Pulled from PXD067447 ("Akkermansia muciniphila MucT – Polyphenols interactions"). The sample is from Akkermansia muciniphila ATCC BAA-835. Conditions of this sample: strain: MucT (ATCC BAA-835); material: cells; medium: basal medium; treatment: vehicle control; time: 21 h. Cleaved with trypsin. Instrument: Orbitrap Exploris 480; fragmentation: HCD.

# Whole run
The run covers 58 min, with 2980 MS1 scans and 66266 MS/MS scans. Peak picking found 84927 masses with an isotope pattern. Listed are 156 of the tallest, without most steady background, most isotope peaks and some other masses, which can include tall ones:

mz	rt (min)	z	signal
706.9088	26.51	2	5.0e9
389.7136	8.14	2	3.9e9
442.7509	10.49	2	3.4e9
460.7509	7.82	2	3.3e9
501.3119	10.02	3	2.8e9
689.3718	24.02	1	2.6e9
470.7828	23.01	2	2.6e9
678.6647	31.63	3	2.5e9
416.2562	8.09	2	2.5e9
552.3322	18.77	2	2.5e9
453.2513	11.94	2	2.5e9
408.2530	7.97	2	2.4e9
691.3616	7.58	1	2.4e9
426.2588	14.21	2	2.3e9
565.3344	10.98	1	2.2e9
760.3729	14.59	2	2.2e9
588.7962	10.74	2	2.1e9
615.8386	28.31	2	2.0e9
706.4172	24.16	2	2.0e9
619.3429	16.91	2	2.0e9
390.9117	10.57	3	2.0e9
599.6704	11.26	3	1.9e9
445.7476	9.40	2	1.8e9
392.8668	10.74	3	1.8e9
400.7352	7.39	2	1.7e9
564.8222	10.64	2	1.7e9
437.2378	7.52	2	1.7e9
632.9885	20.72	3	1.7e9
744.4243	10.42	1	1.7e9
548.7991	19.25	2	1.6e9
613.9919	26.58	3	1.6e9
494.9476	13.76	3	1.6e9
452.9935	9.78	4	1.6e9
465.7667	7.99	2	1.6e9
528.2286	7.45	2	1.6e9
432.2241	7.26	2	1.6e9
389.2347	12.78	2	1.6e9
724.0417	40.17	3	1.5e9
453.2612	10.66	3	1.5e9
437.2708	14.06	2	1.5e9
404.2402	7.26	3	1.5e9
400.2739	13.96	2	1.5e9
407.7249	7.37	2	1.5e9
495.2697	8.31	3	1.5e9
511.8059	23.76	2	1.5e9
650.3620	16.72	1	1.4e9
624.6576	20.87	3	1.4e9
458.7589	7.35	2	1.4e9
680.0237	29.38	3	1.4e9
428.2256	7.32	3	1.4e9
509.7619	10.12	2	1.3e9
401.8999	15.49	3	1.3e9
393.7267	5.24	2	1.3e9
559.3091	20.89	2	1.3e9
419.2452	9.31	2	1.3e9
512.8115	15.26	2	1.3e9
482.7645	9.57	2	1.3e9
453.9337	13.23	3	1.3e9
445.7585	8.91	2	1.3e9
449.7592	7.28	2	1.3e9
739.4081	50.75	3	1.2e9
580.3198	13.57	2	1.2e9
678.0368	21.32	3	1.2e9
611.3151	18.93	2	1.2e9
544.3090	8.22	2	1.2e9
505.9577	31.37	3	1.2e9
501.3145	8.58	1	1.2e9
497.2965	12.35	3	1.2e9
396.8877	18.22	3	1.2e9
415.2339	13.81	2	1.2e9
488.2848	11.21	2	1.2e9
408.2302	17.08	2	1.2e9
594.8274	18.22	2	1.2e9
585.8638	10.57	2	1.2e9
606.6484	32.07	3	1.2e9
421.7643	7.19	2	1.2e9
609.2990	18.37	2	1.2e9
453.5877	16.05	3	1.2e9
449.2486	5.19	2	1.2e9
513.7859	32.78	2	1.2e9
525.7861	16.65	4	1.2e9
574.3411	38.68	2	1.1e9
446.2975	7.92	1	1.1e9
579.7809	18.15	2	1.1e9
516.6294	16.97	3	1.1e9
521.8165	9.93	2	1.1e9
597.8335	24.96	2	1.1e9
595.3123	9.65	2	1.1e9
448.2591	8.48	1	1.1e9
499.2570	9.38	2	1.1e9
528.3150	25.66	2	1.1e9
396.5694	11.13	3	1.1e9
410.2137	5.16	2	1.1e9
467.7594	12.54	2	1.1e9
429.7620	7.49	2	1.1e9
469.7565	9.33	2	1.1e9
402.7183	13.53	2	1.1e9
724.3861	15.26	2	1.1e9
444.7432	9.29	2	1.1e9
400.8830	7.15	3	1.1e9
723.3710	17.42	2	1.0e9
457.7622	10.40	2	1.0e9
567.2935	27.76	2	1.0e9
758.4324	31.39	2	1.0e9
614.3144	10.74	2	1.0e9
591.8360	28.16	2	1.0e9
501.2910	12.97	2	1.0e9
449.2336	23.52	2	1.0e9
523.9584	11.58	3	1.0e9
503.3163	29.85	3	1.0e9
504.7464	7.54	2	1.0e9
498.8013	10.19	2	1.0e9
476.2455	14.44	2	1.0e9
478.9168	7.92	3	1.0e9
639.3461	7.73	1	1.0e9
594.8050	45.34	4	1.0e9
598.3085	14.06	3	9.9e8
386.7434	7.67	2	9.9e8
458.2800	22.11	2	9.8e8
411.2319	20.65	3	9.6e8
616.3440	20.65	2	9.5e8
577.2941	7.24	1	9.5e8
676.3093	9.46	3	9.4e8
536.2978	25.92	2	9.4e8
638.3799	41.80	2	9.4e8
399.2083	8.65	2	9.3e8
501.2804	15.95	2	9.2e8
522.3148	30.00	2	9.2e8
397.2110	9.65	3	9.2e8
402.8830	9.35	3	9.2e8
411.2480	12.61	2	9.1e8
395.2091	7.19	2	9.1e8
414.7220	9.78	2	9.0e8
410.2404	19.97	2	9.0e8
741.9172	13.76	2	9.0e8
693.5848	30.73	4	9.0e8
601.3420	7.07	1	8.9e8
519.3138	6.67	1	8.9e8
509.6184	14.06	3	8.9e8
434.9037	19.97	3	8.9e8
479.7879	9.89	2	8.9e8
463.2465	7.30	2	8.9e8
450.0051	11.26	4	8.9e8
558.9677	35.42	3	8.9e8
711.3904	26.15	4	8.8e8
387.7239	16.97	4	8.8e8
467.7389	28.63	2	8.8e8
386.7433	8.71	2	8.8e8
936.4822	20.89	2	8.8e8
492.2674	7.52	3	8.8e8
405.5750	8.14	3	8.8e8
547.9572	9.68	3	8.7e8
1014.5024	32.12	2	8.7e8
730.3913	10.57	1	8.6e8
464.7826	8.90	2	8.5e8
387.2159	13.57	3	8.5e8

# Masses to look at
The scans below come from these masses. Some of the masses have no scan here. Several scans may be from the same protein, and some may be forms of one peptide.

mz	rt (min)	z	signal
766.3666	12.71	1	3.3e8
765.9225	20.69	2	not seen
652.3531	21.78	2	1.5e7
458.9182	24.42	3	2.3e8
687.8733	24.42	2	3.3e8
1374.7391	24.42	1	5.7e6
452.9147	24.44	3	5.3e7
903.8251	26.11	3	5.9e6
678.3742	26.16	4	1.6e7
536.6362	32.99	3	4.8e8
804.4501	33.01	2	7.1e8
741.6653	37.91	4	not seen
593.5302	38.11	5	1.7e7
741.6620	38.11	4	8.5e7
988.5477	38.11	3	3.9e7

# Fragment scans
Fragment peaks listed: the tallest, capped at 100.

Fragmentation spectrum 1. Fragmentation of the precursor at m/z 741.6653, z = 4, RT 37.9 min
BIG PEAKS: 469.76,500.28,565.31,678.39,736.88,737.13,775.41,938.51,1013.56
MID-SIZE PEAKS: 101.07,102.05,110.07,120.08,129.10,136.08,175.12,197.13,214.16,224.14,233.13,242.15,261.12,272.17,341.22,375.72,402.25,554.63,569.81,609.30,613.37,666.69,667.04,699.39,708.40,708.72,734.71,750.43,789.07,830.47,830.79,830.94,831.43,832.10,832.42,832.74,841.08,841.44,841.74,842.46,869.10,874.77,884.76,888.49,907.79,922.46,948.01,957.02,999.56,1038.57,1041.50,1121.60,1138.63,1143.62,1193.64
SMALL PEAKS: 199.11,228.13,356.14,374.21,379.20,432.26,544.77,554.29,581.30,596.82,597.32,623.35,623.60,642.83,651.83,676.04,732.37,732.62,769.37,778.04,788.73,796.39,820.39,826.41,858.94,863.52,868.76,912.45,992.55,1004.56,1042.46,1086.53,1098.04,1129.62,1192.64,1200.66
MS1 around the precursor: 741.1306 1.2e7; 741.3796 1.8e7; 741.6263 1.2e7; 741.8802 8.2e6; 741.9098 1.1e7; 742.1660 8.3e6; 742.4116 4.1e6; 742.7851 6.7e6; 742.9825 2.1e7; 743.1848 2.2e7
Leading candidate: ARLFGTEIPNEKRIEASLPYIYGIGR (very likely)
Protein: Small ribosomal subunit protein uS13 (rpsM, B2UNG5)
Annotation:
| m/z | ion |
|---|---|
| 102.05 | immonium E |
| 120.08 | immonium F |
| 136.08 | immonium Y |
| 175.12 | y1 |
| 228.13 | int. GIG |
| 374.21 | int. LPY |
| 379.20 | b7-18^2+ |
| 402.25 | y4 |
| 469.76 | y8^2+ |
| 565.31 | y5 |
| 569.81 | y10^2+ |
| 596.82 | y11-17^2+ |
| 597.32 | y11-17^2+ 13C |
| 676.04 | b18^3+ |
| 678.39 | y6 |
| 708.40 | b19^3+ |
| 775.41 | b7 |
| 888.49 | b8 |
| 938.51 | y8 |
| 948.01 | b17-18^2+ |
| 957.02 | b17^2+ |
| 1004.56 | b18-18^2+ |
| 1013.56 | b18^2+ |
| 1038.57 | y18^2+ |
| 1121.60 | y10-17 |
| 1138.63 | y10 |
| 1143.62 | b20^2+ |
| 1192.64 | y11-17 |
| 1193.64 | y11-17 13C |
Likely interfering peptide: QLVQEYGREPTPEEIAEEIHLPVER (4+, m/z 741.13): b2 242.15, b3 341.22, y4 500.28, y5 613.37, y6 750.43, y8 992.55

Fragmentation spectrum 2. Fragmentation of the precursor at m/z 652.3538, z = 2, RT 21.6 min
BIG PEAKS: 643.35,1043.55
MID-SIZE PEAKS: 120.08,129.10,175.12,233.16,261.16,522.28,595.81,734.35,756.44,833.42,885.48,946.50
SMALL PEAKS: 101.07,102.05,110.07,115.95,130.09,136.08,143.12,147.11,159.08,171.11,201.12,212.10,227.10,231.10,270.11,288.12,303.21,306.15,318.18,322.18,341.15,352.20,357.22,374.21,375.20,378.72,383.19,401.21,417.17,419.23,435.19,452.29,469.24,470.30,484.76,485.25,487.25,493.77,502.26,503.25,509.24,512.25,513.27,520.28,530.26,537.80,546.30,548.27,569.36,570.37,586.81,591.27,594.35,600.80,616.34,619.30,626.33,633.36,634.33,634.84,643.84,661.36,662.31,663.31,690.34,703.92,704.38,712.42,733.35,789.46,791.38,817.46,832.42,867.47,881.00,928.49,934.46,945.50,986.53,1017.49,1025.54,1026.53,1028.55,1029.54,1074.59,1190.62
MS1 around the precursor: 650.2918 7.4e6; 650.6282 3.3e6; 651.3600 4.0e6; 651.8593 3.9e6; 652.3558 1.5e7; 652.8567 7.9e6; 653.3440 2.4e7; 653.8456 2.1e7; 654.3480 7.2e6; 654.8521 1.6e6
Leading candidate: LFGTEIPNEKR (near certain)
Protein: Small ribosomal subunit protein uS13 (rpsM, B2UNG5)
Annotation:
| m/z | ion |
|---|---|
| 102.05 | immonium E |
| 120.08 | immonium F |
| 159.08 | int. GT |
| 175.12 | y1 |
| 212.10 | int. PN |
| 231.10 | int. TE |
| 233.16 | a2 |
| 261.16 | b2 |
| 270.11 | int. GTE-18 |
| 288.12 | int. GTE |
| 303.21 | y2 |
| 306.15 | int. FGT |
| 318.18 | b3 |
| 322.18 | y5^2+ |
| 341.15 | int. PNE |
| 378.72 | y6^2+ |
| 419.23 | b4 |
| 435.19 | int. FGTE |
| 469.24 | int. PNEK |
| 484.76 | y8-18^2+ |
| 485.25 | y8-17^2+ |
| 493.77 | y8^2+ |
| 513.27 | y9-18^2+ |
| 520.28 | a5 |
| 522.28 | y9^2+ |
| 530.26 | b5-18 |
| 546.30 | y4 |
| 548.27 | b5 |
| 586.81 | y10-18^2+ |
| 595.81 | y10^2+ |
| 626.33 | y5-17 |
| 633.36 | a6 |
| 643.35 | y5 |
| 643.84 | precursor-17^2+ |
| 661.36 | b6 |
| 756.44 | y6 |
| 867.47 | y7-18 |
| 885.48 | y7 |
| 986.53 | y8 |
| 1025.54 | y9-18 |
| 1026.53 | y9-17 |
| 1043.55 | y9 |
| 1190.62 | y10 |
Likely interfering peptide: DLKLVAATDAER (2+, m/z 651.36): y3 375.20, b4 470.30, b5 569.36, y6 662.31, y7 733.35, y8 832.42, y9 945.50

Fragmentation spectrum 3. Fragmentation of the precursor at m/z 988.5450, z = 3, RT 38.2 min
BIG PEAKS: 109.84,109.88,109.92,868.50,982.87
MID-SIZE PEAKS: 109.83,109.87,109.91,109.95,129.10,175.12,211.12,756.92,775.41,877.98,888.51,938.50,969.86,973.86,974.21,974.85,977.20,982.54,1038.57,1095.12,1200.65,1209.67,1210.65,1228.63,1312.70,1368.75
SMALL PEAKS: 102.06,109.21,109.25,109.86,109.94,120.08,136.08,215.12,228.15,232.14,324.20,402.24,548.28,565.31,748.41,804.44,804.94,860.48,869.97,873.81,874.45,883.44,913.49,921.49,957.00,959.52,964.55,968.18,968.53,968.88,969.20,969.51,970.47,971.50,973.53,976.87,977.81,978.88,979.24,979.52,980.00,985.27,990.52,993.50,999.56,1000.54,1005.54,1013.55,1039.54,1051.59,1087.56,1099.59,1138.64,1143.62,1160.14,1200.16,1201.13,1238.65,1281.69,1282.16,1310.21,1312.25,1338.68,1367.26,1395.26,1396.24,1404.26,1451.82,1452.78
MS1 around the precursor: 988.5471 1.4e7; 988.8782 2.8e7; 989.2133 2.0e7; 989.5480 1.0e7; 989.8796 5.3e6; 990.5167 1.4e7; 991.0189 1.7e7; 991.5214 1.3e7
Same neutral mass as scan 1, in a different charge state and at about the same time. Shared peaks include that scan's b18^2+, b20^2+, y1, y4, y5, y8, y10 and y18^2+.
Leading candidate: ARLFGTEIPNEKRIEASLPYIYGIGR (near certain)
Protein: Small ribosomal subunit protein uS13 (rpsM, B2UNG5)
Annotation:
| m/z | ion |
|---|---|
| 102.06 | immonium E |
| 120.08 | immonium F |
| 136.08 | immonium Y |
| 175.12 | y1 |
| 211.12 | b2-17 |
| 215.12 | y2-17 |
| 228.15 | b2 |
| 232.14 | y2 |
| 324.20 | b3-17 |
| 402.24 | y4 |
| 548.28 | y5-17 |
| 565.31 | y5 |
| 748.41 | b13-17^2+ |
| 756.92 | b13^2+ |
| 775.41 | b7 |
| 804.44 | y14^2+ |
| 804.94 | b14-17^2+ |
| 868.50 | y15^2+ |
| 877.98 | b15^2+ |
| 888.51 | b8 |
| 913.49 | b16^2+ |
| 921.49 | y8-17 |
| 938.50 | y8 |
| 957.00 | b17^2+ |
| 968.53 | b9-17 |
| 982.54 | precursor-18^3+ |
| 982.87 | precursor-17^3+ |
| 1013.55 | b18^2+ |
| 1038.57 | y18^2+ |
| 1051.59 | y9 |
| 1095.12 | y19^2+ |
| 1099.59 | b10 |
| 1138.64 | y10 |
| 1143.62 | b20^2+ |
| 1200.16 | b21^2+ |
| 1200.65 | a11 |
| 1201.13 | y21-18^2+ |
| 1209.67 | y11 |
| 1228.63 | b11 |
| 1238.65 | y22^2+ |
| 1281.69 | b22^2+ |
| 1310.21 | b23^2+ |
| 1368.75 | y24^2+ |
| 1395.26 | b25^2+ |
| 1451.82 | y13 |

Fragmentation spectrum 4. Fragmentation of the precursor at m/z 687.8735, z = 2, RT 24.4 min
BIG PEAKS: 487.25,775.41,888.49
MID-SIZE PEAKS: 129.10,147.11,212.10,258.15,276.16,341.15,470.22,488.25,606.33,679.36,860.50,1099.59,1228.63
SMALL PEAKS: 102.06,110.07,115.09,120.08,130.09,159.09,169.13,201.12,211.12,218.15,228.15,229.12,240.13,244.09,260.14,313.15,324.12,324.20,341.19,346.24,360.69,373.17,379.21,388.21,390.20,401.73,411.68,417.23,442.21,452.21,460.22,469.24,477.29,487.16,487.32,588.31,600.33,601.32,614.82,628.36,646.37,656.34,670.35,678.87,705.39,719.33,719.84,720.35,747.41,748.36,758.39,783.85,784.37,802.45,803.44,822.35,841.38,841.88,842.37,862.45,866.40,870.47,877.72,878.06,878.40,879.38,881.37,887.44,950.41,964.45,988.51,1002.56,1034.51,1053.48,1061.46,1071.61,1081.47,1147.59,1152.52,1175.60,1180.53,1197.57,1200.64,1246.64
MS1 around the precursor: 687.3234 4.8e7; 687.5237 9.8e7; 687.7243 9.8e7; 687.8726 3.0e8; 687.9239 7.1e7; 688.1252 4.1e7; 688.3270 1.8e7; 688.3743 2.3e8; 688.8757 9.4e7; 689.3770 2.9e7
Compared with scan 3, the neutral mass is about 1588.88 Da lighter. Recurring here: that scan's b2, b7, b8, b10 and b11.
Leading candidate: ARLFGTEIPNEK (near certain)
Protein: Small ribosomal subunit protein uS13 (rpsM, B2UNG5)
Annotation:
| m/z | ion |
|---|---|
| 102.06 | immonium E |
| 120.08 | immonium F |
| 129.10 | y1-18 |
| 130.09 | y1-17 |
| 147.11 | y1 |
| 211.12 | b2-17 |
| 212.10 | int. PN |
| 228.15 | b2 |
| 244.09 | int. NE |
| 258.15 | y2-18 |
| 276.16 | y2 |
| 324.20 | b3-17 |
| 341.15 | int. PNE |
| 373.17 | y3-17 |
| 379.21 | b7-18^2+ |
| 388.21 | b7^2+ |
| 390.20 | y3 |
| 469.24 | y4-18 |
| 470.22 | y4-17 |
| 487.25 | y4 |
| 600.33 | y5 |
| 614.82 | b11^2+ |
| 628.36 | b6-18 |
| 646.37 | b6 |
| 678.87 | precursor-18^2+ |
| 679.36 | precursor-17^2+ |
| 747.41 | a7 |
| 758.39 | b7-17 |
| 775.41 | b7 |
| 860.50 | a8 |
| 887.44 | y8 |
| 888.49 | b8 |
| 1034.51 | y9 |
| 1099.59 | b10 |
| 1147.59 | y10 |
| 1200.64 | a11 |
| 1228.63 | b11 |

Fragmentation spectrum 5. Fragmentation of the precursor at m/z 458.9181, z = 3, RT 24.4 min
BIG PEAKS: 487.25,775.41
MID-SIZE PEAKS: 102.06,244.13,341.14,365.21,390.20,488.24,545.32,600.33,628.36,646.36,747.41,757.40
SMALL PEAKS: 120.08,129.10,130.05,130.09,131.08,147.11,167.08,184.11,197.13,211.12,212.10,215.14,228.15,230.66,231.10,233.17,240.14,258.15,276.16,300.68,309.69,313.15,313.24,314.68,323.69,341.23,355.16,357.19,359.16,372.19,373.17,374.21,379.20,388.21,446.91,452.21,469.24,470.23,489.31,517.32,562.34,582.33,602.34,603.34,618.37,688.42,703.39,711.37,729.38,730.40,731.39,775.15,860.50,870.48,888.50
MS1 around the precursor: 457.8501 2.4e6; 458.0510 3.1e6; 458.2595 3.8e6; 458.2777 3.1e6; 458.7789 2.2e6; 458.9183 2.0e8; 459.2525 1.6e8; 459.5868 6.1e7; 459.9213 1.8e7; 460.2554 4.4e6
Same neutral mass as scan 4, in a different charge state and at about the same time. Shared peaks include that scan's b7, b7^2+, b8, y1, y2, y3, y4 and y5.
Leading candidate: ARLFGTEIPNEK (near certain)
Protein: Small ribosomal subunit protein uS13 (rpsM, B2UNG5)
Annotation:
| m/z | ion |
|---|---|
| 102.06 | immonium E |
| 120.08 | immonium F |
| 129.10 | y1-18 |
| 130.09 | y1-17 |
| 147.11 | y1 |
| 184.11 | int. PN-28 |
| 211.12 | b2-17 |
| 212.10 | int. PN |
| 228.15 | b2 |
| 231.10 | int. TE |
| 244.13 | y4^2+ |
| 258.15 | y2-18 |
| 276.16 | y2 |
| 313.24 | a3 |
| 314.68 | b6-18^2+ |
| 323.69 | b6^2+ |
| 341.14 | int. PNE |
| 341.23 | b3 |
| 372.19 | y3-18 |
| 373.17 | y3-17 |
| 379.20 | b7-18^2+ |
| 388.21 | b7^2+ |
| 390.20 | y3 |
| 469.24 | y4-18 |
| 470.23 | y4-17 |
| 487.25 | y4 |
| 517.32 | a5 |
| 545.32 | b5 |
| 582.33 | y5-18 |
| 600.33 | y5 |
| 618.37 | a6 |
| 628.36 | b6-18 |
| 646.36 | b6 |
| 711.37 | y6-18 |
| 729.38 | y6 |
| 747.41 | a7 |
| 757.40 | b7-18 |
| 775.41 | b7 |
| 860.50 | a8 |
| 870.48 | b8-18 |
| 888.50 | b8 |

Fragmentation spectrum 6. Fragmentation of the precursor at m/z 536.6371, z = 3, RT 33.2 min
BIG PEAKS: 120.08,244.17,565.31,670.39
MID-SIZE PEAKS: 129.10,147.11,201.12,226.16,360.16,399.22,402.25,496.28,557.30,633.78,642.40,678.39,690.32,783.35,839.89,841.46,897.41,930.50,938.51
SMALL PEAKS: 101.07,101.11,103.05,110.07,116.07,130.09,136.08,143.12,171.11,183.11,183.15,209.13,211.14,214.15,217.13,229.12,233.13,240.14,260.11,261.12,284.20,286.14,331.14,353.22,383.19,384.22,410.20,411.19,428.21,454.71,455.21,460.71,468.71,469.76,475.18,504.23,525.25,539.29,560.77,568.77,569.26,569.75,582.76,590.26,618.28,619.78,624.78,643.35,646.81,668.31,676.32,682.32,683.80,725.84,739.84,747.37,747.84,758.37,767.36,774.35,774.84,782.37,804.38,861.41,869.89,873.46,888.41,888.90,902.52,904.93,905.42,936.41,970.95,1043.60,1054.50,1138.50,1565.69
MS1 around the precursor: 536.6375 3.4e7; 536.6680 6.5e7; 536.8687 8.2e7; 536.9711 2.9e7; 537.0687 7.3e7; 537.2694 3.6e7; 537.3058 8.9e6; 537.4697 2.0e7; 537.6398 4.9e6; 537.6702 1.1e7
Relative to scan 3, this peptide measures about 1355.72 Da lighter. The peaks in common include that scan's y4, y5 and y8.
Leading candidate: RIEASLPYIYGIGR (very likely)
Protein: Small ribosomal subunit protein uS13 (rpsM, B2UNG5)
Annotation:
| m/z | ion |
|---|---|
| 136.08 | immonium Y |
| 384.22 | b7^2+ |
| 402.25 | y4 |
| 469.76 | y8^2+ |
| 539.29 | b5-18 |
| 557.30 | b5 |
| 565.31 | y5 |
| 642.40 | a6 |
| 670.39 | b6 |
| 678.39 | y6 |
| 841.46 | y7 |
| 930.50 | b8 |
| 938.51 | y8 |
| 1043.60 | b9 |
Likely interfering peptide: LGLDPFDLSGETHRMHAMQLADPK (5+, m/z 536.67): y1 147.11, b2 171.11, y2 244.17, b3 284.20, b4 399.22, b5 496.28, b6 643.35, b7 758.37, y8 873.46

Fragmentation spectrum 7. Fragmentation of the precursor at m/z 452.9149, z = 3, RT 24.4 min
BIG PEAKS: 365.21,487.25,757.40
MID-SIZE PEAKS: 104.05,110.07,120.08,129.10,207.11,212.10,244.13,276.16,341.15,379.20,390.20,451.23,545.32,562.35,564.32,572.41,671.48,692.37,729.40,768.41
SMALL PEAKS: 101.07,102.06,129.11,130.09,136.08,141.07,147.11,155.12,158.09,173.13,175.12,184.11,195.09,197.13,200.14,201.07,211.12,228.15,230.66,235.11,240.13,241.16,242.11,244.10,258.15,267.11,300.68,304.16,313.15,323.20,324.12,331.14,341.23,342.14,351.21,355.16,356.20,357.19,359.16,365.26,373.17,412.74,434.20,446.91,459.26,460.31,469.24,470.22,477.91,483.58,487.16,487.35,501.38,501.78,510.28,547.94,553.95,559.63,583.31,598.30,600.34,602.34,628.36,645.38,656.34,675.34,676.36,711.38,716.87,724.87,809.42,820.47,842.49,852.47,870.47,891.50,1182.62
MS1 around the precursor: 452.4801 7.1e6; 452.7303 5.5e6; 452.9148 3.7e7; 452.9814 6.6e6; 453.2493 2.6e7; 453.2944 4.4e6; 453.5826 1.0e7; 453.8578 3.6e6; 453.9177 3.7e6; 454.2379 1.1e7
Compared with scan 4, the neutral mass is about 18.01 Da lighter. Shared peaks include scan 4's b2, y1, y2, y3, y4 and y5. Shifted by that mass, divided by the ion's charge: that scan's b6 to 628.36, b7 to 757.40, b7^2+ to 379.20.
Leading candidate: ARLFGT[Dehydrated]EIPNEK (toss-up) or ARLFGTE[Dehydrated]IPNEK (toss-up)
Protein: Small ribosomal subunit protein uS13 (rpsM, B2UNG5)
Annotation (best match):
| m/z | ion |
|---|---|
| 102.06 | immonium E |
| 120.08 | immonium F |
| 129.10 | y1-18 |
| 129.11 | immonium R |
| 130.09 | y1-17 |
| 141.07 | int. GT[Dehydrated] |
| 147.11 | y1 |
| 184.11 | int. PN-28 |
| 211.12 | b2-17 |
| 212.10 | int. PN |
| 228.15 | b2 |
| 244.13 | y4^2+ |
| 258.15 | y2-18 |
| 276.16 | y2 |
| 341.15 | int. PNE |
| 341.23 | b3 |
| 373.17 | y3-17 |
| 379.20 | b7^2+ |
| 390.20 | y3 |
| 446.91 | precursor-18^3+ |
| 469.24 | y4-18 |
| 470.22 | y4-17 |
| 487.25 | y4 |
| 545.32 | b5 |
| 583.31 | y5-17 |
| 600.34 | y5 |
| 628.36 | b6 |
| 729.40 | a7 |
| 757.40 | b7 |
| 852.47 | b8-18 |

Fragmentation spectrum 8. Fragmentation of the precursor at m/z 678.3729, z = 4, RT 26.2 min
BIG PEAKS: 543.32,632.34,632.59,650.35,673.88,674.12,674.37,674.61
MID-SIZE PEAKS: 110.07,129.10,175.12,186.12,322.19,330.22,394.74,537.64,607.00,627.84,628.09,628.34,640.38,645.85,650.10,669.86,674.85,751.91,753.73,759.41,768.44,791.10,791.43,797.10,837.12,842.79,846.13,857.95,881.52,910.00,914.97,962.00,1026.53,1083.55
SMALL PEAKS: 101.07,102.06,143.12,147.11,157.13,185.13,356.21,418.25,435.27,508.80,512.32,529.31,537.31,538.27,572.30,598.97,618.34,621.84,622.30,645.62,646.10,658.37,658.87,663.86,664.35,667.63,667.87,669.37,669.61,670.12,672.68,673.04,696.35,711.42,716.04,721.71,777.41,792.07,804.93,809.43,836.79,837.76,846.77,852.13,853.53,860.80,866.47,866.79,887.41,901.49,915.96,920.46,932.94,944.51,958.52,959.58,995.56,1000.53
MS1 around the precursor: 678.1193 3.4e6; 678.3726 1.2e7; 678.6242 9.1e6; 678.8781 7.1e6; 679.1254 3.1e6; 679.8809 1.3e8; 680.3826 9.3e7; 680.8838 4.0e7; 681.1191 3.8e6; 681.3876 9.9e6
Leading candidate: RILEQAGINPDIRTGQLTDEQLTK at M+1 (very likely)
Protein: Small ribosomal subunit protein uS13 (rpsM, B2UNG5)
Annotation:
| m/z | ion |
|---|---|
| 101.07 | immonium Q |
| 102.06 | immonium E |
| 129.10 | y1-18 |
| 147.11 | y1 |
| 356.21 | b6^2+ |
| 512.32 | b4 |
| 572.30 | y15^3+ |
| 618.34 | y5 |
| 640.38 | b5 |
| 711.42 | b6 |
| 751.91 | y13^2+ |
| 768.44 | b7 |
| 809.43 | y14^2+ |
| 853.53 | a8 |
| 857.95 | y15^2+ |
| 881.52 | b8 |
| 914.97 | y16^2+ |
| 995.56 | b9 |
| 1026.53 | y19-18^2+ |

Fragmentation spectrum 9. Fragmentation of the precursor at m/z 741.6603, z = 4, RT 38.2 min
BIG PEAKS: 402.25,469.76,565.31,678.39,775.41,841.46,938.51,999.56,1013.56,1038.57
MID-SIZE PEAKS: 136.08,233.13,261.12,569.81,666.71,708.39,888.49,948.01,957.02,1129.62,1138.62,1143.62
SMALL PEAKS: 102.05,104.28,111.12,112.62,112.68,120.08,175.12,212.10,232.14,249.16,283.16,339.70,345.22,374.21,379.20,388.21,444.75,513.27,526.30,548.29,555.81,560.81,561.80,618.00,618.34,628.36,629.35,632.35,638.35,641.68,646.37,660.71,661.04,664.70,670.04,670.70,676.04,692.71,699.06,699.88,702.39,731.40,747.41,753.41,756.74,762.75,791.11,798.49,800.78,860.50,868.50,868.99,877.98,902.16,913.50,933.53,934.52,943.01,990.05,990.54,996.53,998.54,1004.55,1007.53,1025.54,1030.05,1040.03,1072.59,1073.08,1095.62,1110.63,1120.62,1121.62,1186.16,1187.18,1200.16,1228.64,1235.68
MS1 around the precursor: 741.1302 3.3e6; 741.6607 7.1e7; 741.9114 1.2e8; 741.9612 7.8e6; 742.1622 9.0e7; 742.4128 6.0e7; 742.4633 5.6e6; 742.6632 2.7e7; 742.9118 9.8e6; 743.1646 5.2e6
Same neutral mass as scan 3, in a different charge state and at about the same time. The peaks in common include scan 3's y1, y2, y4, y5, y8, y10, y15^2+ and y18^2+.
Leading candidate: ARLFGTEIPNEKRIEASLPYIYGIGR (near certain)
Protein: Small ribosomal subunit protein uS13 (rpsM, B2UNG5)
Annotation:
| m/z | ion |
|---|---|
| 102.05 | immonium E |
| 120.08 | immonium F |
| 136.08 | immonium Y |
| 175.12 | y1 |
| 212.10 | int. PN |
| 232.14 | y2 |
| 233.13 | int. PY-28 |
| 261.12 | int. PY |
| 283.16 | y5^2+ |
| 339.70 | y6^2+ |
| 345.22 | y3 |
| 374.21 | int. LPY |
| 379.20 | b7-18^2+ |
| 388.21 | b7^2+ |
| 402.25 | y4 |
| 444.75 | b8^2+ |
| 469.76 | y8^2+ |
| 526.30 | y9^2+ |
| 548.29 | y5-17 |
| 560.81 | y10-18^2+ |
| 565.31 | y5 |
| 569.81 | y10^2+ |
| 628.36 | b6-18 |
| 638.35 | b17^3+ |
| 646.37 | b6 |
| 676.04 | b18^3+ |
| 678.39 | y6 |
| 692.71 | y18^3+ |
| 708.39 | b19^3+ |
| 747.41 | a7 |
| 762.75 | b20^3+ |
| 775.41 | b7 |
| 841.46 | y7 |
| 860.50 | a8 |
| 868.50 | y15^2+ |
| 877.98 | b15^2+ |
| 888.49 | b8 |
| 913.50 | b16^2+ |
| 938.51 | y8 |
| 948.01 | b17-18^2+ |
| 957.02 | b17^2+ |
| 1004.55 | b18-18^2+ |
| 1013.56 | b18^2+ |
| 1030.05 | y18-17^2+ |
| 1038.57 | y18^2+ |
| 1120.62 | y10-18 |
| 1121.62 | y10-18 13C |
| 1138.62 | y10 |
| 1143.62 | b20^2+ |
| 1200.16 | b21^2+ |
| 1228.64 | b11 |

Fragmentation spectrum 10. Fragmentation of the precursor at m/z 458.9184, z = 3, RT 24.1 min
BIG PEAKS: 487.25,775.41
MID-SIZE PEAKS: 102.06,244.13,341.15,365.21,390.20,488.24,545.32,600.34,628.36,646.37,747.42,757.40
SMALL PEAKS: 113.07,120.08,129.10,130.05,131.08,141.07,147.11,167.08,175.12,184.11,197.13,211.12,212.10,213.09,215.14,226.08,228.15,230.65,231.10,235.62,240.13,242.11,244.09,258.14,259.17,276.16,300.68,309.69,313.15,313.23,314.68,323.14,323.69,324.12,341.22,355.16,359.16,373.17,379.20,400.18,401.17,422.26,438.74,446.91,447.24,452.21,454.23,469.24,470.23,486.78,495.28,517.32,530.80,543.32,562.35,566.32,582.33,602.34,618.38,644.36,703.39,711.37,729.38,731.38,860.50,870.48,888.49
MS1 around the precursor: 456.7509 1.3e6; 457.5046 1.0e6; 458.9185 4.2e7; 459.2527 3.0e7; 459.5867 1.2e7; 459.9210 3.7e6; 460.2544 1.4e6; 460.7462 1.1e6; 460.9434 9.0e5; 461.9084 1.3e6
The same precursor as scan 5 and at about the same time. Shared peaks include that scan's b8, y1, y2, y3, y4, y4^2+, y5 and y6.
Leading candidate: ARLFGTEIPNEK (near certain)
Protein: Small ribosomal subunit protein uS13 (rpsM, B2UNG5)
Annotation:
| m/z | ion |
|---|---|
| 102.06 | immonium E |
| 120.08 | immonium F |
| 129.10 | y1-18 |
| 147.11 | y1 |
| 184.11 | int. PN-28 |
| 211.12 | b2-17 |
| 212.10 | int. PN |
| 213.09 | int. TE-18 |
| 226.08 | int. NE-18 |
| 228.15 | b2 |
| 231.10 | int. TE |
| 235.62 | y4-17^2+ |
| 244.09 | int. NE |
| 244.13 | y4^2+ |
| 258.14 | y2-18 |
| 276.16 | y2 |
| 313.23 | a3 |
| 314.68 | b6-18^2+ |
| 323.14 | int. PNE-18 |
| 323.69 | b6^2+ |
| 341.15 | int. PNE |
| 373.17 | y3-17 |
| 379.20 | b7-18^2+ |
| 390.20 | y3 |
| 454.23 | int. EIPN |
| 469.24 | y4-18 |
| 470.23 | y4-17 |
| 487.25 | y4 |
| 517.32 | a5 |
| 545.32 | b5 |
| 582.33 | y5-18 |
| 600.34 | y5 |
| 618.38 | a6 |
| 628.36 | b6-18 |
| 646.37 | b6 |
| 711.37 | y6-18 |
| 729.38 | y6 |
| 747.42 | a7 |
| 757.40 | b7-18 |
| 775.41 | b7 |
| 860.50 | a8 |
| 870.48 | b8-18 |
| 888.49 | b8 |

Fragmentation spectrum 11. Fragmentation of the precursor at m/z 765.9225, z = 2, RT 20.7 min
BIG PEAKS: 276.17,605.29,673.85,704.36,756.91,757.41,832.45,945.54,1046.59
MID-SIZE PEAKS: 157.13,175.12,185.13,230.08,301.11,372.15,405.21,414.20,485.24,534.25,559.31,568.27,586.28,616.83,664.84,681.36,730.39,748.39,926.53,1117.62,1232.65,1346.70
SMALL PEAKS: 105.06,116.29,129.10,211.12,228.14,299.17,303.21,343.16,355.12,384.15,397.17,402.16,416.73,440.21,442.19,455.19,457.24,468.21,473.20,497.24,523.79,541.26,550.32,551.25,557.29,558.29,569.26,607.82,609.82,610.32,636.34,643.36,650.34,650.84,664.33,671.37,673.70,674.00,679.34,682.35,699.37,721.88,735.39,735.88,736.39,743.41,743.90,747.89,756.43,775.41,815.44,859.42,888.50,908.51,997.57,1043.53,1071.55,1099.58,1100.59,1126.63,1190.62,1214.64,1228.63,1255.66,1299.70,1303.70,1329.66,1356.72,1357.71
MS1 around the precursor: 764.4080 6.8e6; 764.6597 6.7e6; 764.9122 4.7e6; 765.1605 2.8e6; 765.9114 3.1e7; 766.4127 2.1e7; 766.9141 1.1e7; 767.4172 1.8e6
Against scan 10, this peptide measures about 156.10 Da heavier. The peaks in common include scan 10's b7 and b8. Shifted by that mass: that scan's y1 to 303.21 (y2 here), y4 to 643.36 (y5 here), y5 to 756.43 (y6 here).
Leading candidate: ARLFGTEIPNEKR (very likely)
Protein: Small ribosomal subunit protein uS13 (rpsM, B2UNG5)
Annotation:
| m/z | ion |
|---|---|
| 175.12 | y1 |
| 211.12 | b2-17 |
| 303.21 | y2 |
| 643.36 | y5 |
| 721.88 | y12-17^2+ |
| 730.39 | y12^2+ |
| 756.43 | y6 |
| 756.91 | precursor-18^2+ |
| 757.41 | precursor-17^2+ |
| 775.41 | b7 |
| 888.50 | b8 |
| 1043.53 | y9 |
| 1099.58 | b10 |
| 1100.59 | b10 13C |
| 1190.62 | y10 |
| 1228.63 | b11 |
| 1303.70 | y11 |
| 1356.72 | b12 |

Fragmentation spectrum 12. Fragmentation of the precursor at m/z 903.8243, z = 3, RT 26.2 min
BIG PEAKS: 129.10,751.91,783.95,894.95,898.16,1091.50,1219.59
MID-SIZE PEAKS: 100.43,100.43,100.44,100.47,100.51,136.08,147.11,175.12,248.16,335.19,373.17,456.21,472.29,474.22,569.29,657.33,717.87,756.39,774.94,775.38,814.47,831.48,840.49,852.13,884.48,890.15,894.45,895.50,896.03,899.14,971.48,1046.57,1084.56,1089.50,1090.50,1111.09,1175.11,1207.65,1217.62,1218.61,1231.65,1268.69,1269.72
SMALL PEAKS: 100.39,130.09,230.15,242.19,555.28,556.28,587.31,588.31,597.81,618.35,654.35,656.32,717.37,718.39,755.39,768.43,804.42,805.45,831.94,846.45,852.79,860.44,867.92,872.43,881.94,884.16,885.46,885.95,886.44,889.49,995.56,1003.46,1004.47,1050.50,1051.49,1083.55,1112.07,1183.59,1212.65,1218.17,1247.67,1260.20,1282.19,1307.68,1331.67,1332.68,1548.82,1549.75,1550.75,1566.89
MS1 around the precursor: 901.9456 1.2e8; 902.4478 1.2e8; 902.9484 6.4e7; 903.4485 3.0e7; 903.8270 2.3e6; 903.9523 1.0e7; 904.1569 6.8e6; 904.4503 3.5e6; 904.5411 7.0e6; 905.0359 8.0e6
Leading candidate: RILEQAGINPDIRTGQLTDEQLTK (very likely)
Protein: Small ribosomal subunit protein uS13 (rpsM, B2UNG5)
Annotation:
| m/z | ion |
|---|---|
| 129.10 | y1-18 |
| 130.09 | y1-17 |
| 147.11 | y1 |
| 230.15 | y2-18 |
| 248.16 | y2 |
| 618.35 | y5 |
| 751.91 | y13^2+ |
| 768.43 | b7 |
| 898.16 | precursor-17^3+ |
| 995.56 | b9 |
| 1046.57 | b19^2+ |
| 1111.09 | b20^2+ |
| 1175.11 | b21^2+ |
| 1207.65 | b11 |
| 1231.65 | b22^2+ |

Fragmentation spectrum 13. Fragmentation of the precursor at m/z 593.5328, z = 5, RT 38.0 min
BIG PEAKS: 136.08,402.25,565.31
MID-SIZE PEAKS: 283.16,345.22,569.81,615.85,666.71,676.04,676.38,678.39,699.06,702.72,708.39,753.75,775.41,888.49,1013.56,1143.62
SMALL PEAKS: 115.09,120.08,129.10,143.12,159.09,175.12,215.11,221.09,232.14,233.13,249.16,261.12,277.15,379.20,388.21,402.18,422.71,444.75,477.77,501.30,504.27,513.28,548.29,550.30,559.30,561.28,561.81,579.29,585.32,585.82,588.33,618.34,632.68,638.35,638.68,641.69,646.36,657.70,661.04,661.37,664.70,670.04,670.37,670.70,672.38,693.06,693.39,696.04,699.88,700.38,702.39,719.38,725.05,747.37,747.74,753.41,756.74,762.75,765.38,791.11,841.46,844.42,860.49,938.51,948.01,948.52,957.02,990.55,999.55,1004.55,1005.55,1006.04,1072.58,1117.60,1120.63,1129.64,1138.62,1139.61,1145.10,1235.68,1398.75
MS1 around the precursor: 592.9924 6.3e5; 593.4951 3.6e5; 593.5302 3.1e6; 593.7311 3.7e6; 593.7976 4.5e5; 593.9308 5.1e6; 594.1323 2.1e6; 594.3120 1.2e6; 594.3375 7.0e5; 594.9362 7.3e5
Same neutral mass as scan 1, in a different charge state and at about the same time. Recurring here: that scan's b20^2+, y1, y4, y5, y6, y8, y10 and y10^2+.
Leading candidate: ARLFGTEIPNEKRIEASLPYIYGIGR (very likely)
Protein: Small ribosomal subunit protein uS13 (rpsM, B2UNG5)
Annotation:
| m/z | ion |
|---|---|
| 120.08 | immonium F |
| 136.08 | immonium Y |
| 175.12 | y1 |
| 215.11 | y2-17 |
| 221.09 | int. YG |
| 232.14 | y2 |
| 233.13 | int. PY-28 |
| 249.16 | int. YI-28 |
| 261.12 | int. PY |
| 277.15 | int. YI |
| 283.16 | y5^2+ |
| 345.22 | y3 |
| 379.20 | b7-18^2+ |
| 388.21 | b7^2+ |
| 402.25 | y4 |
| 444.75 | b8^2+ |
| 548.29 | y5-17 |
| 550.30 | b10^2+ |
| 565.31 | y5 |
| 569.81 | y10^2+ |
| 638.35 | b17^3+ |
| 638.68 | b17^3+ 13C |
| 646.36 | b6 |
| 661.37 | y6-17 |
| 676.04 | b18^3+ |
| 676.38 | b18^3+ 13C |
| 678.39 | y6 |
| 708.39 | b19^3+ |
| 762.75 | b20^3+ |
| 775.41 | b7 |
| 841.46 | y7 |
| 888.49 | b8 |
| 938.51 | y8 |
| 948.01 | b17-18^2+ |
| 957.02 | b17^2+ |
| 1004.55 | b18-18^2+ |
| 1013.56 | b18^2+ |
| 1138.62 | y10 |
| 1143.62 | b20^2+ |

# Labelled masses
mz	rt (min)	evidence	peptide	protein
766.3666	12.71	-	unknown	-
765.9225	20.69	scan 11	ARLFGTEIPNEKR	rpsM
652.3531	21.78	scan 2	LFGTEIPNEKR	rpsM
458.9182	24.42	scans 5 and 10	ARLFGTEIPNEK	rpsM
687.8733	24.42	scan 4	ARLFGTEIPNEK	rpsM
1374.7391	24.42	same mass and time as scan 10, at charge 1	ARLFGTEIPNEK	rpsM
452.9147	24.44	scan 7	ARLFGT[Dehydrated]EIPNEK (site uncertain)	rpsM
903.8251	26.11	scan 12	RILEQAGINPDIRTGQLTDEQLTK	rpsM
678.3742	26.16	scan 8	RILEQAGINPDIRTGQLTDEQLTK at M+1	rpsM
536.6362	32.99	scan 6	RIEASLPYIYGIGR	rpsM
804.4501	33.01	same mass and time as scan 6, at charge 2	RIEASLPYIYGIGR	rpsM
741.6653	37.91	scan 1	ARLFGTEIPNEKRIEASLPYIYGIGR	rpsM
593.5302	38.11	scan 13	ARLFGTEIPNEKRIEASLPYIYGIGR	rpsM
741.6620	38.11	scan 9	ARLFGTEIPNEKRIEASLPYIYGIGR	rpsM
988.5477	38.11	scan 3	ARLFGTEIPNEKRIEASLPYIYGIGR	rpsM

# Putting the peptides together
- Scans 1, 2, 3, 4, 5, 6, 7, 8, 9, 10, 11, 12 and 13: 6 peptides of Small ribosomal subunit protein uS13 (rpsM, B2UNG5). These scans cover residues 2-27 and 32-55 of its 125 residues.